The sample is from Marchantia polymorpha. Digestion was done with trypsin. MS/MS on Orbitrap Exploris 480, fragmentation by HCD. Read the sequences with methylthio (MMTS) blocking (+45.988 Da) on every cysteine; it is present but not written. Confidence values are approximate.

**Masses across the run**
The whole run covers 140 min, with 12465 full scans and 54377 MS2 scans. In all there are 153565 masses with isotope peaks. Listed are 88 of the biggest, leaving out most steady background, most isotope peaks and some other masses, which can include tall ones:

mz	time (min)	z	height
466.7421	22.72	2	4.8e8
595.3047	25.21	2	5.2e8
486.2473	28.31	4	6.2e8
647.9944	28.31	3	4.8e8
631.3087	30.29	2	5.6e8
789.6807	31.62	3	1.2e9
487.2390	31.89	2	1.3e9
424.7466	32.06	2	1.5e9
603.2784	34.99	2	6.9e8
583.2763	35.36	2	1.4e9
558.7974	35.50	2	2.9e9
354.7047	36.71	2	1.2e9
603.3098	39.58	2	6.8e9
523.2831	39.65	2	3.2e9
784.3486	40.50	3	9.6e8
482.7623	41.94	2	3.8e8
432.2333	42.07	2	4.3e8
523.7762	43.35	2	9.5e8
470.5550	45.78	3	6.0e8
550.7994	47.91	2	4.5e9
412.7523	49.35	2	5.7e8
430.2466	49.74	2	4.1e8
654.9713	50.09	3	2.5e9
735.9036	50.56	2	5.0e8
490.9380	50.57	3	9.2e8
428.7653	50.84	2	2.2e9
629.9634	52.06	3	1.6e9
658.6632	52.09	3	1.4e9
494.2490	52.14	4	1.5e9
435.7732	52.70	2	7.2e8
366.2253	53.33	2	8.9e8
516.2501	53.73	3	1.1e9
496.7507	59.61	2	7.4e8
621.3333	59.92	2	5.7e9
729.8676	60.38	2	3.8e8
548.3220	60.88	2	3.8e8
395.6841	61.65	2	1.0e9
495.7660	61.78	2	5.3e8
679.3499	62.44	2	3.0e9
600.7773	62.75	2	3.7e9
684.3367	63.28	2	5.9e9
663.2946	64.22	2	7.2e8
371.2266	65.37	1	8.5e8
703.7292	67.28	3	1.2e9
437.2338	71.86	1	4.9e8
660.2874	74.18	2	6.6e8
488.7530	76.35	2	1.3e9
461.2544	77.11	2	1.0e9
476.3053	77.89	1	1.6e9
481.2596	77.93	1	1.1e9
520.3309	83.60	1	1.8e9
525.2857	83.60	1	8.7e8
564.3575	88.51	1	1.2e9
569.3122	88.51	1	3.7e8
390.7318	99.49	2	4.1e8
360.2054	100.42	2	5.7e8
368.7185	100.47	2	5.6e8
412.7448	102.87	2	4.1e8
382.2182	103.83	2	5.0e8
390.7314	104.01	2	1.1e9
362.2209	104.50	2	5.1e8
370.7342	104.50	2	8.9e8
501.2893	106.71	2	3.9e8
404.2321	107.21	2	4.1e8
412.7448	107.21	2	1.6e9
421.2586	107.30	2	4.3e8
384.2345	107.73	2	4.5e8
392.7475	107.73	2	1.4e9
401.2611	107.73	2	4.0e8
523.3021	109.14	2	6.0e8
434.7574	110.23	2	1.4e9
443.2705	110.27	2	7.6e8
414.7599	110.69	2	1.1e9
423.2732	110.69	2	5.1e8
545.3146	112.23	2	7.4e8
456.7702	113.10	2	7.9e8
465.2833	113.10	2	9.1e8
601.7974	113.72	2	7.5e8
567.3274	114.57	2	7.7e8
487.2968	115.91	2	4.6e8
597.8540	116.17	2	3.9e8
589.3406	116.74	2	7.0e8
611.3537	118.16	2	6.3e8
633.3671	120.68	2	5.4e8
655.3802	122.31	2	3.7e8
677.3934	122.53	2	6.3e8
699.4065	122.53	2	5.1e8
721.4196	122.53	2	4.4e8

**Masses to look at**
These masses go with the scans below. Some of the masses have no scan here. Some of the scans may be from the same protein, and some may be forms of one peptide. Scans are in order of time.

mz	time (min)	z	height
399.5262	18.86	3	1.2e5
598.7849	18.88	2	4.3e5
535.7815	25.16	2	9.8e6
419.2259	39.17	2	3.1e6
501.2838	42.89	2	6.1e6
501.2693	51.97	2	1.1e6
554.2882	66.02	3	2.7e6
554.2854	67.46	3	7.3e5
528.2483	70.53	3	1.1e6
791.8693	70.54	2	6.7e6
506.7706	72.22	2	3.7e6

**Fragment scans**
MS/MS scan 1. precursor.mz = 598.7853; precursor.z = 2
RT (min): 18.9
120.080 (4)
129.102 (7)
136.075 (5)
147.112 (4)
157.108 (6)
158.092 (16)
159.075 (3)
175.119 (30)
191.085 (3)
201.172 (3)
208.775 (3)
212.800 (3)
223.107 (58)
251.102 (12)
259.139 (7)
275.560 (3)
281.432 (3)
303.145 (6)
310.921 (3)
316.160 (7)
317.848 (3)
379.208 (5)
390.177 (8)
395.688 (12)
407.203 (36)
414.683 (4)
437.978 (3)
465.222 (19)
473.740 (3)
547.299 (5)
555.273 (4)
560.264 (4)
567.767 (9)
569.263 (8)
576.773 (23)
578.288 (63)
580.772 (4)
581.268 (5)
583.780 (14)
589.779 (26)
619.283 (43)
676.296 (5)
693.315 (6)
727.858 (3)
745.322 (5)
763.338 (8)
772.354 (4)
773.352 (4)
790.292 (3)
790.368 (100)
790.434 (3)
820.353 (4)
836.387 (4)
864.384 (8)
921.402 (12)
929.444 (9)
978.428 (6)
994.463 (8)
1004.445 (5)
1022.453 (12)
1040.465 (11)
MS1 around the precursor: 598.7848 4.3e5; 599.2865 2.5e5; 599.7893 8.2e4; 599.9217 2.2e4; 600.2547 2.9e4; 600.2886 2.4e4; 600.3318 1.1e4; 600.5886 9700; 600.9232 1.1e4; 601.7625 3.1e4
Peptide: SYRPDGSTGTR, probability 99%
Protein: Uncharacterized protein (Mp_4g15120, A0AAF6BA33)
What each peak is: 175.12: y1; 578.29: y6; 693.32: y7; 790.37: y8; 395.69: y8^2; 473.74: y9^2; 555.27: y10^2; 251.10: b2; 407.20: b3; 619.28: b5; 763.34: b7; 864.38: b8; 921.40: b9; 1022.45: b10; 157.11: y1-H2O; 158.09: y1-NH3; 259.14: y2-NH3; 316.16: y3-NH3; 772.35: y8-H2O; 929.44: y9-NH3; 465.22: y9-NH3^2; 390.18: b3-NH3; 745.32: b7-H2O; 1004.45: b10-H2O; 223.11: a2; 379.21: a3; 836.39: a8; 994.46: a10; 589.78: precursor-H2O^2; 159.08: internal TG; 136.08: imm. Y

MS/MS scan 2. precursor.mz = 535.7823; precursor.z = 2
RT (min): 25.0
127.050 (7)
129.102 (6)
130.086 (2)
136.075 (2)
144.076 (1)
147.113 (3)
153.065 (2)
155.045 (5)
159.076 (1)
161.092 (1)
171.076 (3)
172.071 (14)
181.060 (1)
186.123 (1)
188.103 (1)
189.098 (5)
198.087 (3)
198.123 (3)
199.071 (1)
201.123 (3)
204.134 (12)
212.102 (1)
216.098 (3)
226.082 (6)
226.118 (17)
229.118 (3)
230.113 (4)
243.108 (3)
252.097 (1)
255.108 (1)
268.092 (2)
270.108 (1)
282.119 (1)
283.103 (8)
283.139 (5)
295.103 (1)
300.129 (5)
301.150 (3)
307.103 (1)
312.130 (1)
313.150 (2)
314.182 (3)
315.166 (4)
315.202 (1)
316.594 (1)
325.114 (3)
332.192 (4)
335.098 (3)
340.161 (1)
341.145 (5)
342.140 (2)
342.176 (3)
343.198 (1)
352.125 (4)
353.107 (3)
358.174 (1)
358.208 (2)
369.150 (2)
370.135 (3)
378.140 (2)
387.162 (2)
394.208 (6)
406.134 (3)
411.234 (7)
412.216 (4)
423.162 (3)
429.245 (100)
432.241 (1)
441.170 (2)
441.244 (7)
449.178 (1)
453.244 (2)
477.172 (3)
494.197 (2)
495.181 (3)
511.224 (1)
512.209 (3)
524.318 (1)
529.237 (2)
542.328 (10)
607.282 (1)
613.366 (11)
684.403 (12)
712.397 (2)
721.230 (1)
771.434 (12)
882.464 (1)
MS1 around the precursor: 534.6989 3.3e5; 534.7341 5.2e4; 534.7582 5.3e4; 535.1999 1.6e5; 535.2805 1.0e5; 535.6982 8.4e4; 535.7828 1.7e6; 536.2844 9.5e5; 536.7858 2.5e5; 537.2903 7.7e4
Peptide: GNQSAAIPQGK, probability 99%
Protein: Uncharacterized protein (Mp_4g15120, A0AAF6BA33)
What each peak is: 147.11: y1; 204.13: y2; 332.19: y3; 429.25: y4; 542.33: y5; 613.37: y6; 684.40: y7; 771.43: y8; 172.07: b2; 300.13: b3; 387.16: b4; 529.24: b6; 129.10: y1-H2O; 130.09: y1-NH3; 186.12: y2-H2O; 314.18: y3-H2O; 315.17: y3-NH3; 411.23: y4-H2O; 412.22: y4-NH3; 882.46: y9-NH3; 441.24: y9-H2O^2; 155.05: b2-NH3; 282.12: b3-H2O; 283.10: b3-NH3; 369.15: b4-H2O; 370.14: b4-NH3; 441.17: b5-NH3; 511.22: b6-H2O; 512.21: b6-NH3; 144.08: a2; 159.08: internal SA; 188.10: internal QS-CO; 198.09: internal QS-H2O; 198.12: internal PQ-CO; 212.10: internal SAA-H2O; 216.10: internal QS; 226.12: internal PQ; 230.11: internal SAA; 243.11: internal NQ; 283.14: internal PQG; 343.20: internal SAAI; 358.17: internal QSAA

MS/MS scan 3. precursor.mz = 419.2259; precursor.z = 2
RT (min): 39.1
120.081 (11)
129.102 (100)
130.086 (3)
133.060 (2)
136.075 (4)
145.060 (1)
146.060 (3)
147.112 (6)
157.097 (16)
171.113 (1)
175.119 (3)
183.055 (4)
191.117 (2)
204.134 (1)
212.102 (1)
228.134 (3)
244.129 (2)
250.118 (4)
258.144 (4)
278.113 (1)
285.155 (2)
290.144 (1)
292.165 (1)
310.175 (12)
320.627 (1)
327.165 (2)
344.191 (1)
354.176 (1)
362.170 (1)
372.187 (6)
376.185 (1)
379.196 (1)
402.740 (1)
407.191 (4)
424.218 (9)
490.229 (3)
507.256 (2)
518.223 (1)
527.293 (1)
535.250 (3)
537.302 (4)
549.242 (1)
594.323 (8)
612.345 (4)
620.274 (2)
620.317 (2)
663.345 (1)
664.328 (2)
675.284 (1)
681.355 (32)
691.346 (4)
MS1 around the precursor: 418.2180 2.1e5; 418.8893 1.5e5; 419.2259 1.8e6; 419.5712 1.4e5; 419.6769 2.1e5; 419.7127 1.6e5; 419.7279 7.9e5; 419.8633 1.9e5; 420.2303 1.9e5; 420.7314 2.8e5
Peptide: GVSGLNYK, probability 99%
Protein: Uncharacterized protein (Mp_4g15120, A0AAF6BA33)
What each peak is: 147.11: y1; 310.18: y2; 424.22: y3; 537.30: y4; 594.32: y5; 681.36: y6; 157.10: b2; 244.13: b3; 691.35: b7; 130.09: y1-NH3; 292.17: y2-H2O; 407.19: y3-NH3; 663.35: y6-H2O; 664.33: y6-NH3; 129.10: a2; 145.06: internal SG; 171.11: internal GL; 228.13: internal LN; 250.12: internal NY-CO; 258.14: internal SGL; 278.11: internal NY; 285.16: internal GLN; 372.19: internal SGLN; 136.08: imm. Y

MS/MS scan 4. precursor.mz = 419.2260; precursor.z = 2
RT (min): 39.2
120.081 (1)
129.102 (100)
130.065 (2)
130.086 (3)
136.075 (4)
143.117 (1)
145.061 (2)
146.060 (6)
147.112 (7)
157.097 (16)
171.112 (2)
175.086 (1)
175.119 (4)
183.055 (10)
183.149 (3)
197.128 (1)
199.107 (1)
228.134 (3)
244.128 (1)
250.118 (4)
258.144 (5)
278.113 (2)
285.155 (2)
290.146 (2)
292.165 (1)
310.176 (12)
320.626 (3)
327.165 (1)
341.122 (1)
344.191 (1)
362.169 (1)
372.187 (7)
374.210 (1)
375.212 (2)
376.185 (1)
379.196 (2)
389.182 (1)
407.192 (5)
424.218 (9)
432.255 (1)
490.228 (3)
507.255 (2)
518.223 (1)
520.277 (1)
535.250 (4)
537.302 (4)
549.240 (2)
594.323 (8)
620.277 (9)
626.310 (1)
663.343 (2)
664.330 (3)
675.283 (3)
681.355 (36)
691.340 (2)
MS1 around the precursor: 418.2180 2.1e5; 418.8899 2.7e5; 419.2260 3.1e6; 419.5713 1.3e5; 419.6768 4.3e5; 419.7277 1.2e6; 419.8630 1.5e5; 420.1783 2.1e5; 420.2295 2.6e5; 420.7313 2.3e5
Same precursor as scan 3 and at about the same time. The peaks in common include that scan's b3, b7, y1, y2, y3, y4, y5 and y6.
Peptide: GVSGLNYK, probability 99%
Protein: Uncharacterized protein (Mp_4g15120, A0AAF6BA33)
What each peak is: 147.11: y1; 310.18: y2; 424.22: y3; 537.30: y4; 594.32: y5; 681.36: y6; 157.10: b2; 244.13: b3; 691.34: b7; 130.09: y1-NH3; 292.17: y2-H2O; 407.19: y3-NH3; 520.28: y4-NH3; 663.34: y6-H2O; 664.33: y6-NH3; 129.10: a2; 143.12: internal GL-CO; 145.06: internal SG; 171.11: internal GL; 228.13: internal LN; 250.12: internal NY-CO; 258.14: internal SGL; 278.11: internal NY; 285.16: internal GLN; 372.19: internal SGLN; 136.08: imm. Y

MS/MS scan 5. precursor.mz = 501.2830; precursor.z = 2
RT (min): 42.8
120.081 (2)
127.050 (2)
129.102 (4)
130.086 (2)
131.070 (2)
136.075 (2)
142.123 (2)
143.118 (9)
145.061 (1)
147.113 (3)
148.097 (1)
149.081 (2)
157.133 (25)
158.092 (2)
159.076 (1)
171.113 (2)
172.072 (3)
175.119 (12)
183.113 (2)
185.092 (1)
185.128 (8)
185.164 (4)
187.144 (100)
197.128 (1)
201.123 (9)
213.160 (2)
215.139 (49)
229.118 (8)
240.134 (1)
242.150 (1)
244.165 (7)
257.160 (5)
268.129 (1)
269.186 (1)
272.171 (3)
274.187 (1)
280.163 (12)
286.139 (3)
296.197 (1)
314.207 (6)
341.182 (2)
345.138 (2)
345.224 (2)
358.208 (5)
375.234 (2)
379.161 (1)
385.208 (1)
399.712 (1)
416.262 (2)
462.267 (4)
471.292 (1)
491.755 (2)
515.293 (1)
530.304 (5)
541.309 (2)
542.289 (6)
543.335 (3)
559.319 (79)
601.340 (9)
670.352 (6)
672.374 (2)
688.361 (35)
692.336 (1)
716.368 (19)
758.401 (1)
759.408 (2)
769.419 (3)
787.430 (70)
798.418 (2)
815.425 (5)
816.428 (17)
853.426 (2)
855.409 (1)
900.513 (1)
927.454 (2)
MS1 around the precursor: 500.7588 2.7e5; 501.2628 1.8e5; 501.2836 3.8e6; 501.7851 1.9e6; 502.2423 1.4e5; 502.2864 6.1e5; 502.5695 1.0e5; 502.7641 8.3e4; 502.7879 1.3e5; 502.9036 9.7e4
Peptide: TLVEPSTVR, probability 99%
Protein: Uncharacterized protein (Mp_4g15120, A0AAF6BA33)
What each peak is: 175.12: y1; 274.19: y2; 375.23: y3; 462.27: y4; 559.32: y5; 280.16: y5^2; 688.36: y6; 787.43: y7; 900.51: y8; 215.14: b2; 314.21: b3; 158.09: y1-NH3; 257.16: y2-NH3; 358.21: y3-NH3; 541.31: y5-H2O; 542.29: y5-NH3; 670.35: y6-H2O; 769.42: y7-H2O; 197.13: b2-H2O; 296.20: b3-H2O; 187.14: a2; 183.11: internal TV-H2O; 185.09: internal PS; 185.16: internal LV-CO; 201.12: internal TV; 213.16: internal LV; 229.12: internal VE; 268.13: internal PST-H2O; 286.14: internal PST; 385.21: internal PSTV

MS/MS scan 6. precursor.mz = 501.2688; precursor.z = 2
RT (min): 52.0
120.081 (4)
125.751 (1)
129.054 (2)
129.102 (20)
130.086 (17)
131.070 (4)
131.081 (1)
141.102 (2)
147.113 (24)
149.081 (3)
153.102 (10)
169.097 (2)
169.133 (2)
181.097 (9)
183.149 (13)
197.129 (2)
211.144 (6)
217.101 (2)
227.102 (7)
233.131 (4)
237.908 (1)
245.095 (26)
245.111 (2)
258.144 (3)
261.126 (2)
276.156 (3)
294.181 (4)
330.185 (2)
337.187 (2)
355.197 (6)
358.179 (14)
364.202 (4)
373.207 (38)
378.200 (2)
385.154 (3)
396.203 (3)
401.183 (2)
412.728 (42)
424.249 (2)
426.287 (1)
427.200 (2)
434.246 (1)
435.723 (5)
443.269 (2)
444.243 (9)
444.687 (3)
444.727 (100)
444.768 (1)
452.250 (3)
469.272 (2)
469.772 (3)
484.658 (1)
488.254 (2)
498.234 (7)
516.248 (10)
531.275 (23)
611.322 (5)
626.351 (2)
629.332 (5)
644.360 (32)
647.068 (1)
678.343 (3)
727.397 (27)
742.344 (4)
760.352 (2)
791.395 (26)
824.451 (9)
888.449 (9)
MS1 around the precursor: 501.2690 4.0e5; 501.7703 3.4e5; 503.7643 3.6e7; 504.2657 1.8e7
Peptide: LPM(+15.99)ISAPEK, probability 99%
Protein: Uncharacterized protein (Mp_4g15120, A0AAF6BA33)
What each peak is: 147.11: y1; 276.16: y2; 373.21: y3; 444.24: y4; 531.28: y5; 644.36: y6; 791.40: y7; 396.20: y7^2; 888.45: y8; 444.73: y8^2; 211.14: b2; 358.18: b3; 629.33: b6; 129.10: y1-H2O; 130.09: y1-NH3; 258.14: y2-H2O; 355.20: y3-H2O; 626.35: y6-H2O; 727.40: y7-CH4SO; 364.20: y7-CH4SO^2; 824.45: y8-CH4SO; 412.73: y8-CH4SO^2; 435.72: y8-H2O^2; 294.18: b3-CH4SO; 611.32: b6-H2O; 183.15: a2; 330.19: a3; 469.27: precursor-CH4SO^2; 141.10: internal AP-CO; 169.10: internal AP; 217.10: internal PM(+15.99)-CO; 227.10: internal PE; 233.13: internal M(+15.99)I-CO; 245.10: internal PM(+15.99); 261.13: internal M(+15.99)I; 516.25: internal PM(+15.99)ISA; 469.77: precursor-CH4SO^2 13C

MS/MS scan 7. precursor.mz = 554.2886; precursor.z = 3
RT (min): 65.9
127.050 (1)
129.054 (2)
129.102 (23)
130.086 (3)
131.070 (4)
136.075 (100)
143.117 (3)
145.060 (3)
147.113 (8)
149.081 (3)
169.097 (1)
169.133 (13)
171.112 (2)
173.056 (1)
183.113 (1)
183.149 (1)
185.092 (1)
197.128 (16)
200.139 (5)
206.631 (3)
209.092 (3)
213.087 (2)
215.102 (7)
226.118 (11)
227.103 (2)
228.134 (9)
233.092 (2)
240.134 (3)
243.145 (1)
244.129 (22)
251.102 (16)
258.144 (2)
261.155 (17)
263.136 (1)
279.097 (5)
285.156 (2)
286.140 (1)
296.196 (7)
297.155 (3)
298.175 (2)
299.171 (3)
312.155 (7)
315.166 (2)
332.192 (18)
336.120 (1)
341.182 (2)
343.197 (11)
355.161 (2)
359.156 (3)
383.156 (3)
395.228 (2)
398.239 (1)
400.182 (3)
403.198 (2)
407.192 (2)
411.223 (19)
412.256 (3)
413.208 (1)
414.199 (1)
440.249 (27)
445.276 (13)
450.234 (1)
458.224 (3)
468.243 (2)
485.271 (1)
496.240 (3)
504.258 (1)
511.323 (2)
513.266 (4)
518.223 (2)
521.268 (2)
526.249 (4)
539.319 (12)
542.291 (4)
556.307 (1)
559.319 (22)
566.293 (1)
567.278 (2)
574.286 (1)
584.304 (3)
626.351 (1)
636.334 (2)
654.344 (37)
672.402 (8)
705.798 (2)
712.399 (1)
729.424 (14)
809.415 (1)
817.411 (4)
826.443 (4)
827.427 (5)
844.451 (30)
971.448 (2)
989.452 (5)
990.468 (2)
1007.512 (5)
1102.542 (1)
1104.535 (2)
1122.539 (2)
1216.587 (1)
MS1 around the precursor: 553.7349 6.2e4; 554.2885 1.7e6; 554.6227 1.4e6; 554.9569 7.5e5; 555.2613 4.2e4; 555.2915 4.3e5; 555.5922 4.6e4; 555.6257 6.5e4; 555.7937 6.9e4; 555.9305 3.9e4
Peptide: KDPVVDYN(+0.98)GLNLANK, probability 99%
Protein: Uncharacterized protein (Mp_4g15120, A0AAF6BA33)
What each peak is: 147.11: y1; 261.16: y2; 332.19: y3; 445.28: y4; 559.32: y5; 672.40: y6; 729.42: y7; 844.45: y8; 1007.51: y9; 504.26: y9^2; 1122.54: y10; 244.13: b2; 341.18: b3; 440.25: b4; 539.32: b5; 654.34: b6; 817.41: b7; 989.45: b9; 1102.54: b10; 1216.59: b11; 129.10: y1-H2O; 130.09: y1-NH3; 243.15: y2-H2O; 315.17: y3-NH3; 542.29: y5-NH3; 712.40: y7-NH3; 827.43: y8-NH3; 1104.54: y10-H2O; 226.12: b2-H2O; 227.10: b2-NH3; 636.33: b6-H2O; 971.45: b9-H2O; 412.26: a4; 511.32: a5; 626.35: a6; 143.12: internal GL-CO; 145.06: internal N(+0.98)G-CO; 169.13: internal PV-CO; 171.11: internal GL; 173.06: internal N(+0.98)G; 185.09: internal DP-CO; 197.13: internal PV; 200.14: internal LN-CO; 213.09: internal DP; 215.10: internal VD; 228.13: internal LN; 251.10: internal DY-CO; 279.10: internal DY; 285.16: internal GLN; 286.14: internal N(+0.98)GL; 296.20: internal PVV; 299.17: internal NLA; 312.16: internal DPV; 336.12: internal YN(+0.98)G; 398.24: internal GLNL; 400.18: internal N(+0.98)GLN; 411.22: internal DPVV; 574.29: internal PVVDY; 136.08: imm. Y

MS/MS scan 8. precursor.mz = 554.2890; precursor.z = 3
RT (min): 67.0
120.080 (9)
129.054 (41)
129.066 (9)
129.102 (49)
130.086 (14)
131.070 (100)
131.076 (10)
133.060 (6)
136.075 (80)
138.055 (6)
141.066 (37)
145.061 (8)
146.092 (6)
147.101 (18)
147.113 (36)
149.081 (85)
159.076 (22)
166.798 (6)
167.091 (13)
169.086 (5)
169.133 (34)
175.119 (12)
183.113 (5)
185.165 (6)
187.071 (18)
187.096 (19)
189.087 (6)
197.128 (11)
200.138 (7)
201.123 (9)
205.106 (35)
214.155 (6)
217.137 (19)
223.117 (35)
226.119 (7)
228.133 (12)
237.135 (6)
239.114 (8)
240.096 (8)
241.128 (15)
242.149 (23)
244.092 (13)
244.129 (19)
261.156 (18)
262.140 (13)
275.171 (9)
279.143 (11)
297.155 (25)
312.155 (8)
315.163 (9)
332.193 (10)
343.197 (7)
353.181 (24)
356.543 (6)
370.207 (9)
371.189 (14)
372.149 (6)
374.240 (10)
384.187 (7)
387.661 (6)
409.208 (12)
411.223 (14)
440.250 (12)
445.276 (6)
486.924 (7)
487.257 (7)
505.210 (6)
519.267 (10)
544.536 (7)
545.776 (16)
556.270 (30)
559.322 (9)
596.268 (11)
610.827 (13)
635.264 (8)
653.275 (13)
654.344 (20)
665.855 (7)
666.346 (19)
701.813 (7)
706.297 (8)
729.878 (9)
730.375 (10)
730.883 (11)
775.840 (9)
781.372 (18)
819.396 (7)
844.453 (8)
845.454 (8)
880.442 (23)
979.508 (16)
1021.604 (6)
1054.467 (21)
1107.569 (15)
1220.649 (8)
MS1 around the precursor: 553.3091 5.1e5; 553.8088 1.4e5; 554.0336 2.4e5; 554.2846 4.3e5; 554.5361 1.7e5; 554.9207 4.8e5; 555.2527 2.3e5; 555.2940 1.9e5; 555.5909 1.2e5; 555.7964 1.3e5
Same precursor as scan 7. The peaks in common include that scan's b4, b6, y1, y2, y3, y4, y5 and y8.
Peptide: KDPVVDYN(+0.98)GLNLANK, probability 90%
Protein: Uncharacterized protein (Mp_4g15120, A0AAF6BA33)
What each peak is: 147.11: y1; 261.16: y2; 332.19: y3; 445.28: y4; 559.32: y5; 844.45: y8; 244.13: b2; 440.25: b4; 654.34: b6; 409.21: b7^2; 129.10: y1-H2O; 130.09: y1-NH3; 315.16: y3-NH3; 226.12: b2-H2O; 136.08: imm. Y; 845.45: y8 13C

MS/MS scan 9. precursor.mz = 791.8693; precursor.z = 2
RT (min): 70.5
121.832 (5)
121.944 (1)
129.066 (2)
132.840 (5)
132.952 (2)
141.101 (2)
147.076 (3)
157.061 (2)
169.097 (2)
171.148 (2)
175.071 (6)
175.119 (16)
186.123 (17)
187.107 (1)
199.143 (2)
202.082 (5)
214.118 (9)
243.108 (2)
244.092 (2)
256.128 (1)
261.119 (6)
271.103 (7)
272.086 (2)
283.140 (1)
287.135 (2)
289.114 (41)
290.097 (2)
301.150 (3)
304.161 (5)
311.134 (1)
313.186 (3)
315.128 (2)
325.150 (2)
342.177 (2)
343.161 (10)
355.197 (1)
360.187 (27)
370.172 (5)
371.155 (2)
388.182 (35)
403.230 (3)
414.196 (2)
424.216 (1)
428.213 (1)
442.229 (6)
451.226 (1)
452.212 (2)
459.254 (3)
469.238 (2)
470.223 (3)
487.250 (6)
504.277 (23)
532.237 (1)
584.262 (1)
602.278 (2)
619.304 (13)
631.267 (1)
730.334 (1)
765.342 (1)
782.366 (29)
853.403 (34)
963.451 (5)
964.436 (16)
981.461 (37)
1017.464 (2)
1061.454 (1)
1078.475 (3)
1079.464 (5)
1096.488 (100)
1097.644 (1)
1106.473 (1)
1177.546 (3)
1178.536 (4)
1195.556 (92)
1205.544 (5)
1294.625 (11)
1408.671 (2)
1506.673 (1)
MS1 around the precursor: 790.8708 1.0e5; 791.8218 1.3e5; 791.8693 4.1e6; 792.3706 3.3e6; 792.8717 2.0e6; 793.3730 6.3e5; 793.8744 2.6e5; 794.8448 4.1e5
Peptide: SSNVVDQAYDTVER, probability 99%
Protein: Uncharacterized protein (Mp_4g15120, A0AAF6BA33)
What each peak is: 175.12: y1; 304.16: y2; 403.23: y3; 504.28: y4; 619.30: y5; 782.37: y6; 853.40: y7; 981.46: y8; 1096.49: y9; 1195.56: y10; 1294.63: y11; 1408.67: y12; 175.07: b2; 289.11: b3; 388.18: b4; 487.25: b5; 602.28: b6; 730.33: b7; 964.44: b9; 1079.46: b10; 287.14: y2-NH3; 765.34: y6-NH3; 963.45: y8-H2O; 1078.48: y9-H2O; 1177.55: y10-H2O; 1178.54: y10-NH3; 157.06: b2-H2O; 271.10: b3-H2O; 272.09: b3-NH3; 370.17: b4-H2O; 371.16: b4-NH3; 469.24: b5-H2O; 470.22: b5-NH3; 584.26: b6-H2O; 1061.45: b10-H2O; 147.08: a2; 261.12: a3; 360.19: a4; 459.25: a5; 171.15: internal VV-CO; 186.12: internal NV-CO; 199.14: internal VV; 202.08: internal SN; 214.12: internal NV; 244.09: internal DQ; 283.14: internal SNV-H2O; 301.15: internal SNV; 313.19: internal NVV; 315.13: internal DQA; 343.16: internal VDQ; 414.20: internal VDQA; 428.21: internal NVVD; 442.23: internal VVDQ

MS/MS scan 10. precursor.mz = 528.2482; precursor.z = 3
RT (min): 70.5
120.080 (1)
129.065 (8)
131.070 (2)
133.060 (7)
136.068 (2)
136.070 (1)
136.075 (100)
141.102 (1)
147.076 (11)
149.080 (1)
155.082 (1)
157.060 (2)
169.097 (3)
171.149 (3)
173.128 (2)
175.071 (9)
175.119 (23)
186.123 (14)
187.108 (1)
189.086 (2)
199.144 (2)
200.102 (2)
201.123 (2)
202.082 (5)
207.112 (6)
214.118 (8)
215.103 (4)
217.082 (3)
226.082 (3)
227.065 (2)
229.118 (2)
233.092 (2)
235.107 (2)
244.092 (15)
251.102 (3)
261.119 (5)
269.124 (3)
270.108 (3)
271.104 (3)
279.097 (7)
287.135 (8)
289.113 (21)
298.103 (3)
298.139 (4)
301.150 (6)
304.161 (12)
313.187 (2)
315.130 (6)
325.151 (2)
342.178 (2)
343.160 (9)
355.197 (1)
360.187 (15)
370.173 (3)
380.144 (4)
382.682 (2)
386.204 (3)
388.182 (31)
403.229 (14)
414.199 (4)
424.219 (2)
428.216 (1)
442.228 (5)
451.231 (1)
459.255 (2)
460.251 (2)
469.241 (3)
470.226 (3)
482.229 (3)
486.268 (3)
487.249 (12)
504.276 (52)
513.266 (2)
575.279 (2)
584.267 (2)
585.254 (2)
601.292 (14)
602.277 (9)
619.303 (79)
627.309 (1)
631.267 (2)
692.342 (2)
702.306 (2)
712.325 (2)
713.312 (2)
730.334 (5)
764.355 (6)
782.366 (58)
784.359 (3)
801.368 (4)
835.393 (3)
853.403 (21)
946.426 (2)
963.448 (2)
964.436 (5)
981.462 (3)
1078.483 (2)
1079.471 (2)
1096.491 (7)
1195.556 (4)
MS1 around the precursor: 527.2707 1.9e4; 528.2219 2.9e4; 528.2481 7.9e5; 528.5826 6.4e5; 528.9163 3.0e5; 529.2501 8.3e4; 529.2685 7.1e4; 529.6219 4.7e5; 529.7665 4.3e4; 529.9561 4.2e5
Same neutral mass as scan 9, in a different charge state and at about the same time. Shared peaks include that scan's y3, y4, y5, y6, y7, y8, y9 and y10.
Peptide: SSNVVDQAYDTVER, probability 99%
Protein: Uncharacterized protein (Mp_4g15120, A0AAF6BA33)
What each peak is: 175.12: y1; 304.16: y2; 403.23: y3; 504.28: y4; 619.30: y5; 782.37: y6; 853.40: y7; 981.46: y8; 1096.49: y9; 1195.56: y10; 175.07: b2; 289.11: b3; 388.18: b4; 487.25: b5; 602.28: b6; 730.33: b7; 801.37: b8; 964.44: b9; 1079.47: b10; 287.14: y2-NH3; 386.20: y3-NH3; 486.27: y4-H2O; 601.29: y5-H2O; 301.15: y5-H2O^2; 764.36: y6-H2O; 382.68: y6-H2O^2; 835.39: y7-H2O; 963.45: y8-H2O; 482.23: y8-H2O^2; 1078.48: y9-H2O; 157.06: b2-H2O; 271.10: b3-H2O; 370.17: b4-H2O; 469.24: b5-H2O; 470.23: b5-NH3; 584.27: b6-H2O; 585.25: b6-NH3; 712.33: b7-H2O; 713.31: b7-NH3; 946.43: b9-H2O; 147.08: a2; 261.12: a3; 360.19: a4; 459.26: a5; 171.15: internal VV-CO; 173.13: internal TV-CO; 186.12: internal NV-CO; 187.11: internal VD-CO; 189.09: internal DT-CO; 199.14: internal VV; 200.10: internal QA; 201.12: internal TV; 202.08: internal SN; 207.11: internal AY-CO; 214.12: internal NV; 215.10: internal VD; 217.08: internal DT; 229.12: internal VE; 235.11: internal AY; 244.09: internal DQ; 251.10: internal YD-CO; 279.10: internal YD; 313.19: internal NVV; 315.13: internal DQA; 343.16: internal VDQ; 380.14: internal YDT; 414.20: internal VDQA; 428.22: internal NVVD; 442.23: internal VVDQ; 136.08: imm. Y

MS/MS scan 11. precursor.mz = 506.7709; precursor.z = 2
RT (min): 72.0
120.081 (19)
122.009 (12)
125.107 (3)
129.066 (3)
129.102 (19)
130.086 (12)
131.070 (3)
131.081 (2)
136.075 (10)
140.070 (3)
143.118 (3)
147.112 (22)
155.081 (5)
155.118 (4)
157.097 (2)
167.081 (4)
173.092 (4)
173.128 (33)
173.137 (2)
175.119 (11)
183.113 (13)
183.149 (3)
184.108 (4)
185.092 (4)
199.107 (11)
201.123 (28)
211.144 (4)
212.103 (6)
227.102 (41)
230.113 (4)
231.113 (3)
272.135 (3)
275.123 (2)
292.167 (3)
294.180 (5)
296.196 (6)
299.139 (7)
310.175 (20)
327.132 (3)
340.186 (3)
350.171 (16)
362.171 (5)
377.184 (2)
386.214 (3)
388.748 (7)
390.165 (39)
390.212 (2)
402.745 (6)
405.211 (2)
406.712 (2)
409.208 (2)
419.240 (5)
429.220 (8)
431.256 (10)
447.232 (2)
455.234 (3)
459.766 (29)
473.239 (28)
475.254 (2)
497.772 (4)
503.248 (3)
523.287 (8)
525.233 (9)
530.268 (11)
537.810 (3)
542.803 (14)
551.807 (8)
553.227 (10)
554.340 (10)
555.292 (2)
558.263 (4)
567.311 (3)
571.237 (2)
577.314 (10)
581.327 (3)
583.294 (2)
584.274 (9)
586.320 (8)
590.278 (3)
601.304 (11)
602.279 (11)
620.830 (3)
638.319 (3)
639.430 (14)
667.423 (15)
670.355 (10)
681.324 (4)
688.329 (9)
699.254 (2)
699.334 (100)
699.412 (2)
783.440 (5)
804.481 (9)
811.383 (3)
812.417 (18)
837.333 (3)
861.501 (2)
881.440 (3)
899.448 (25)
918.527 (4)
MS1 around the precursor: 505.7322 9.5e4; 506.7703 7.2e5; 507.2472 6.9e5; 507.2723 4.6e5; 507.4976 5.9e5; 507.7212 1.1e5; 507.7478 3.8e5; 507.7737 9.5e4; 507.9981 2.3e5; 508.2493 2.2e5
Peptide: LSLPEYYK, probability 99%
Protein: Uncharacterized protein (Mp_4g15120, A0AAF6BA33)
What each peak is: 147.11: y1; 310.18: y2; 473.24: y3; 602.28: y4; 699.33: y5; 350.17: y5^2; 812.42: y6; 406.71: y6^2; 899.45: y7; 201.12: b2; 129.10: y1-H2O; 130.09: y1-NH3; 292.17: y2-H2O; 584.27: y4-H2O; 681.32: y5-H2O; 881.44: y7-H2O; 183.11: b2-H2O; 296.20: b3-H2O; 173.13: a2; 183.15: internal LP-CO; 199.11: internal PE-CO; 211.14: internal LP; 227.10: internal PE; 299.14: internal YY-CO; 327.13: internal YY; 340.19: internal LPE; 390.17: internal PEY; 503.25: internal LPEY; 553.23: internal PEYY; 136.08: imm. Y

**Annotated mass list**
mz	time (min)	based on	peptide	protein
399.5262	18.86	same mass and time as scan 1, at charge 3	SYRPDGSTGTR	Uncharacterized protein (A0AAF6BA33)
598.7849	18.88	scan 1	SYRPDGSTGTR	Uncharacterized protein (A0AAF6BA33)
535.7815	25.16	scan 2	GNQSAAIPQGK	Uncharacterized protein (A0AAF6BA33)
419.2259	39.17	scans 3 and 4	GVSGLNYK	Uncharacterized protein (A0AAF6BA33)
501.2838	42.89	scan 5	TLVEPSTVR	Uncharacterized protein (A0AAF6BA33)
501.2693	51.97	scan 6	LPM(+15.99)ISAPEK	Uncharacterized protein (A0AAF6BA33)
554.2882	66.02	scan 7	KDPVVDYN(+0.98)GLNLANK	Uncharacterized protein (A0AAF6BA33)
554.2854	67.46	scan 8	KDPVVDYN(+0.98)GLNLANK	Uncharacterized protein (A0AAF6BA33)
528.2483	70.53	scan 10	SSNVVDQAYDTVER	Uncharacterized protein (A0AAF6BA33)
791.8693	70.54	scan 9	SSNVVDQAYDTVER	Uncharacterized protein (A0AAF6BA33)
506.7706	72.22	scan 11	LSLPEYYK	Uncharacterized protein (A0AAF6BA33)

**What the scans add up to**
- Scans 1, 2, 3, 4, 5, 6, 7, 8, 9, 10 and 11: 8 peptides of Uncharacterized protein (Mp_4g15120, A0AAF6BA33). These scans cover residues 103-120, 244-258, 311-318, 402-412, 486-496, 539-552 and 560-567 of its 1483 residues.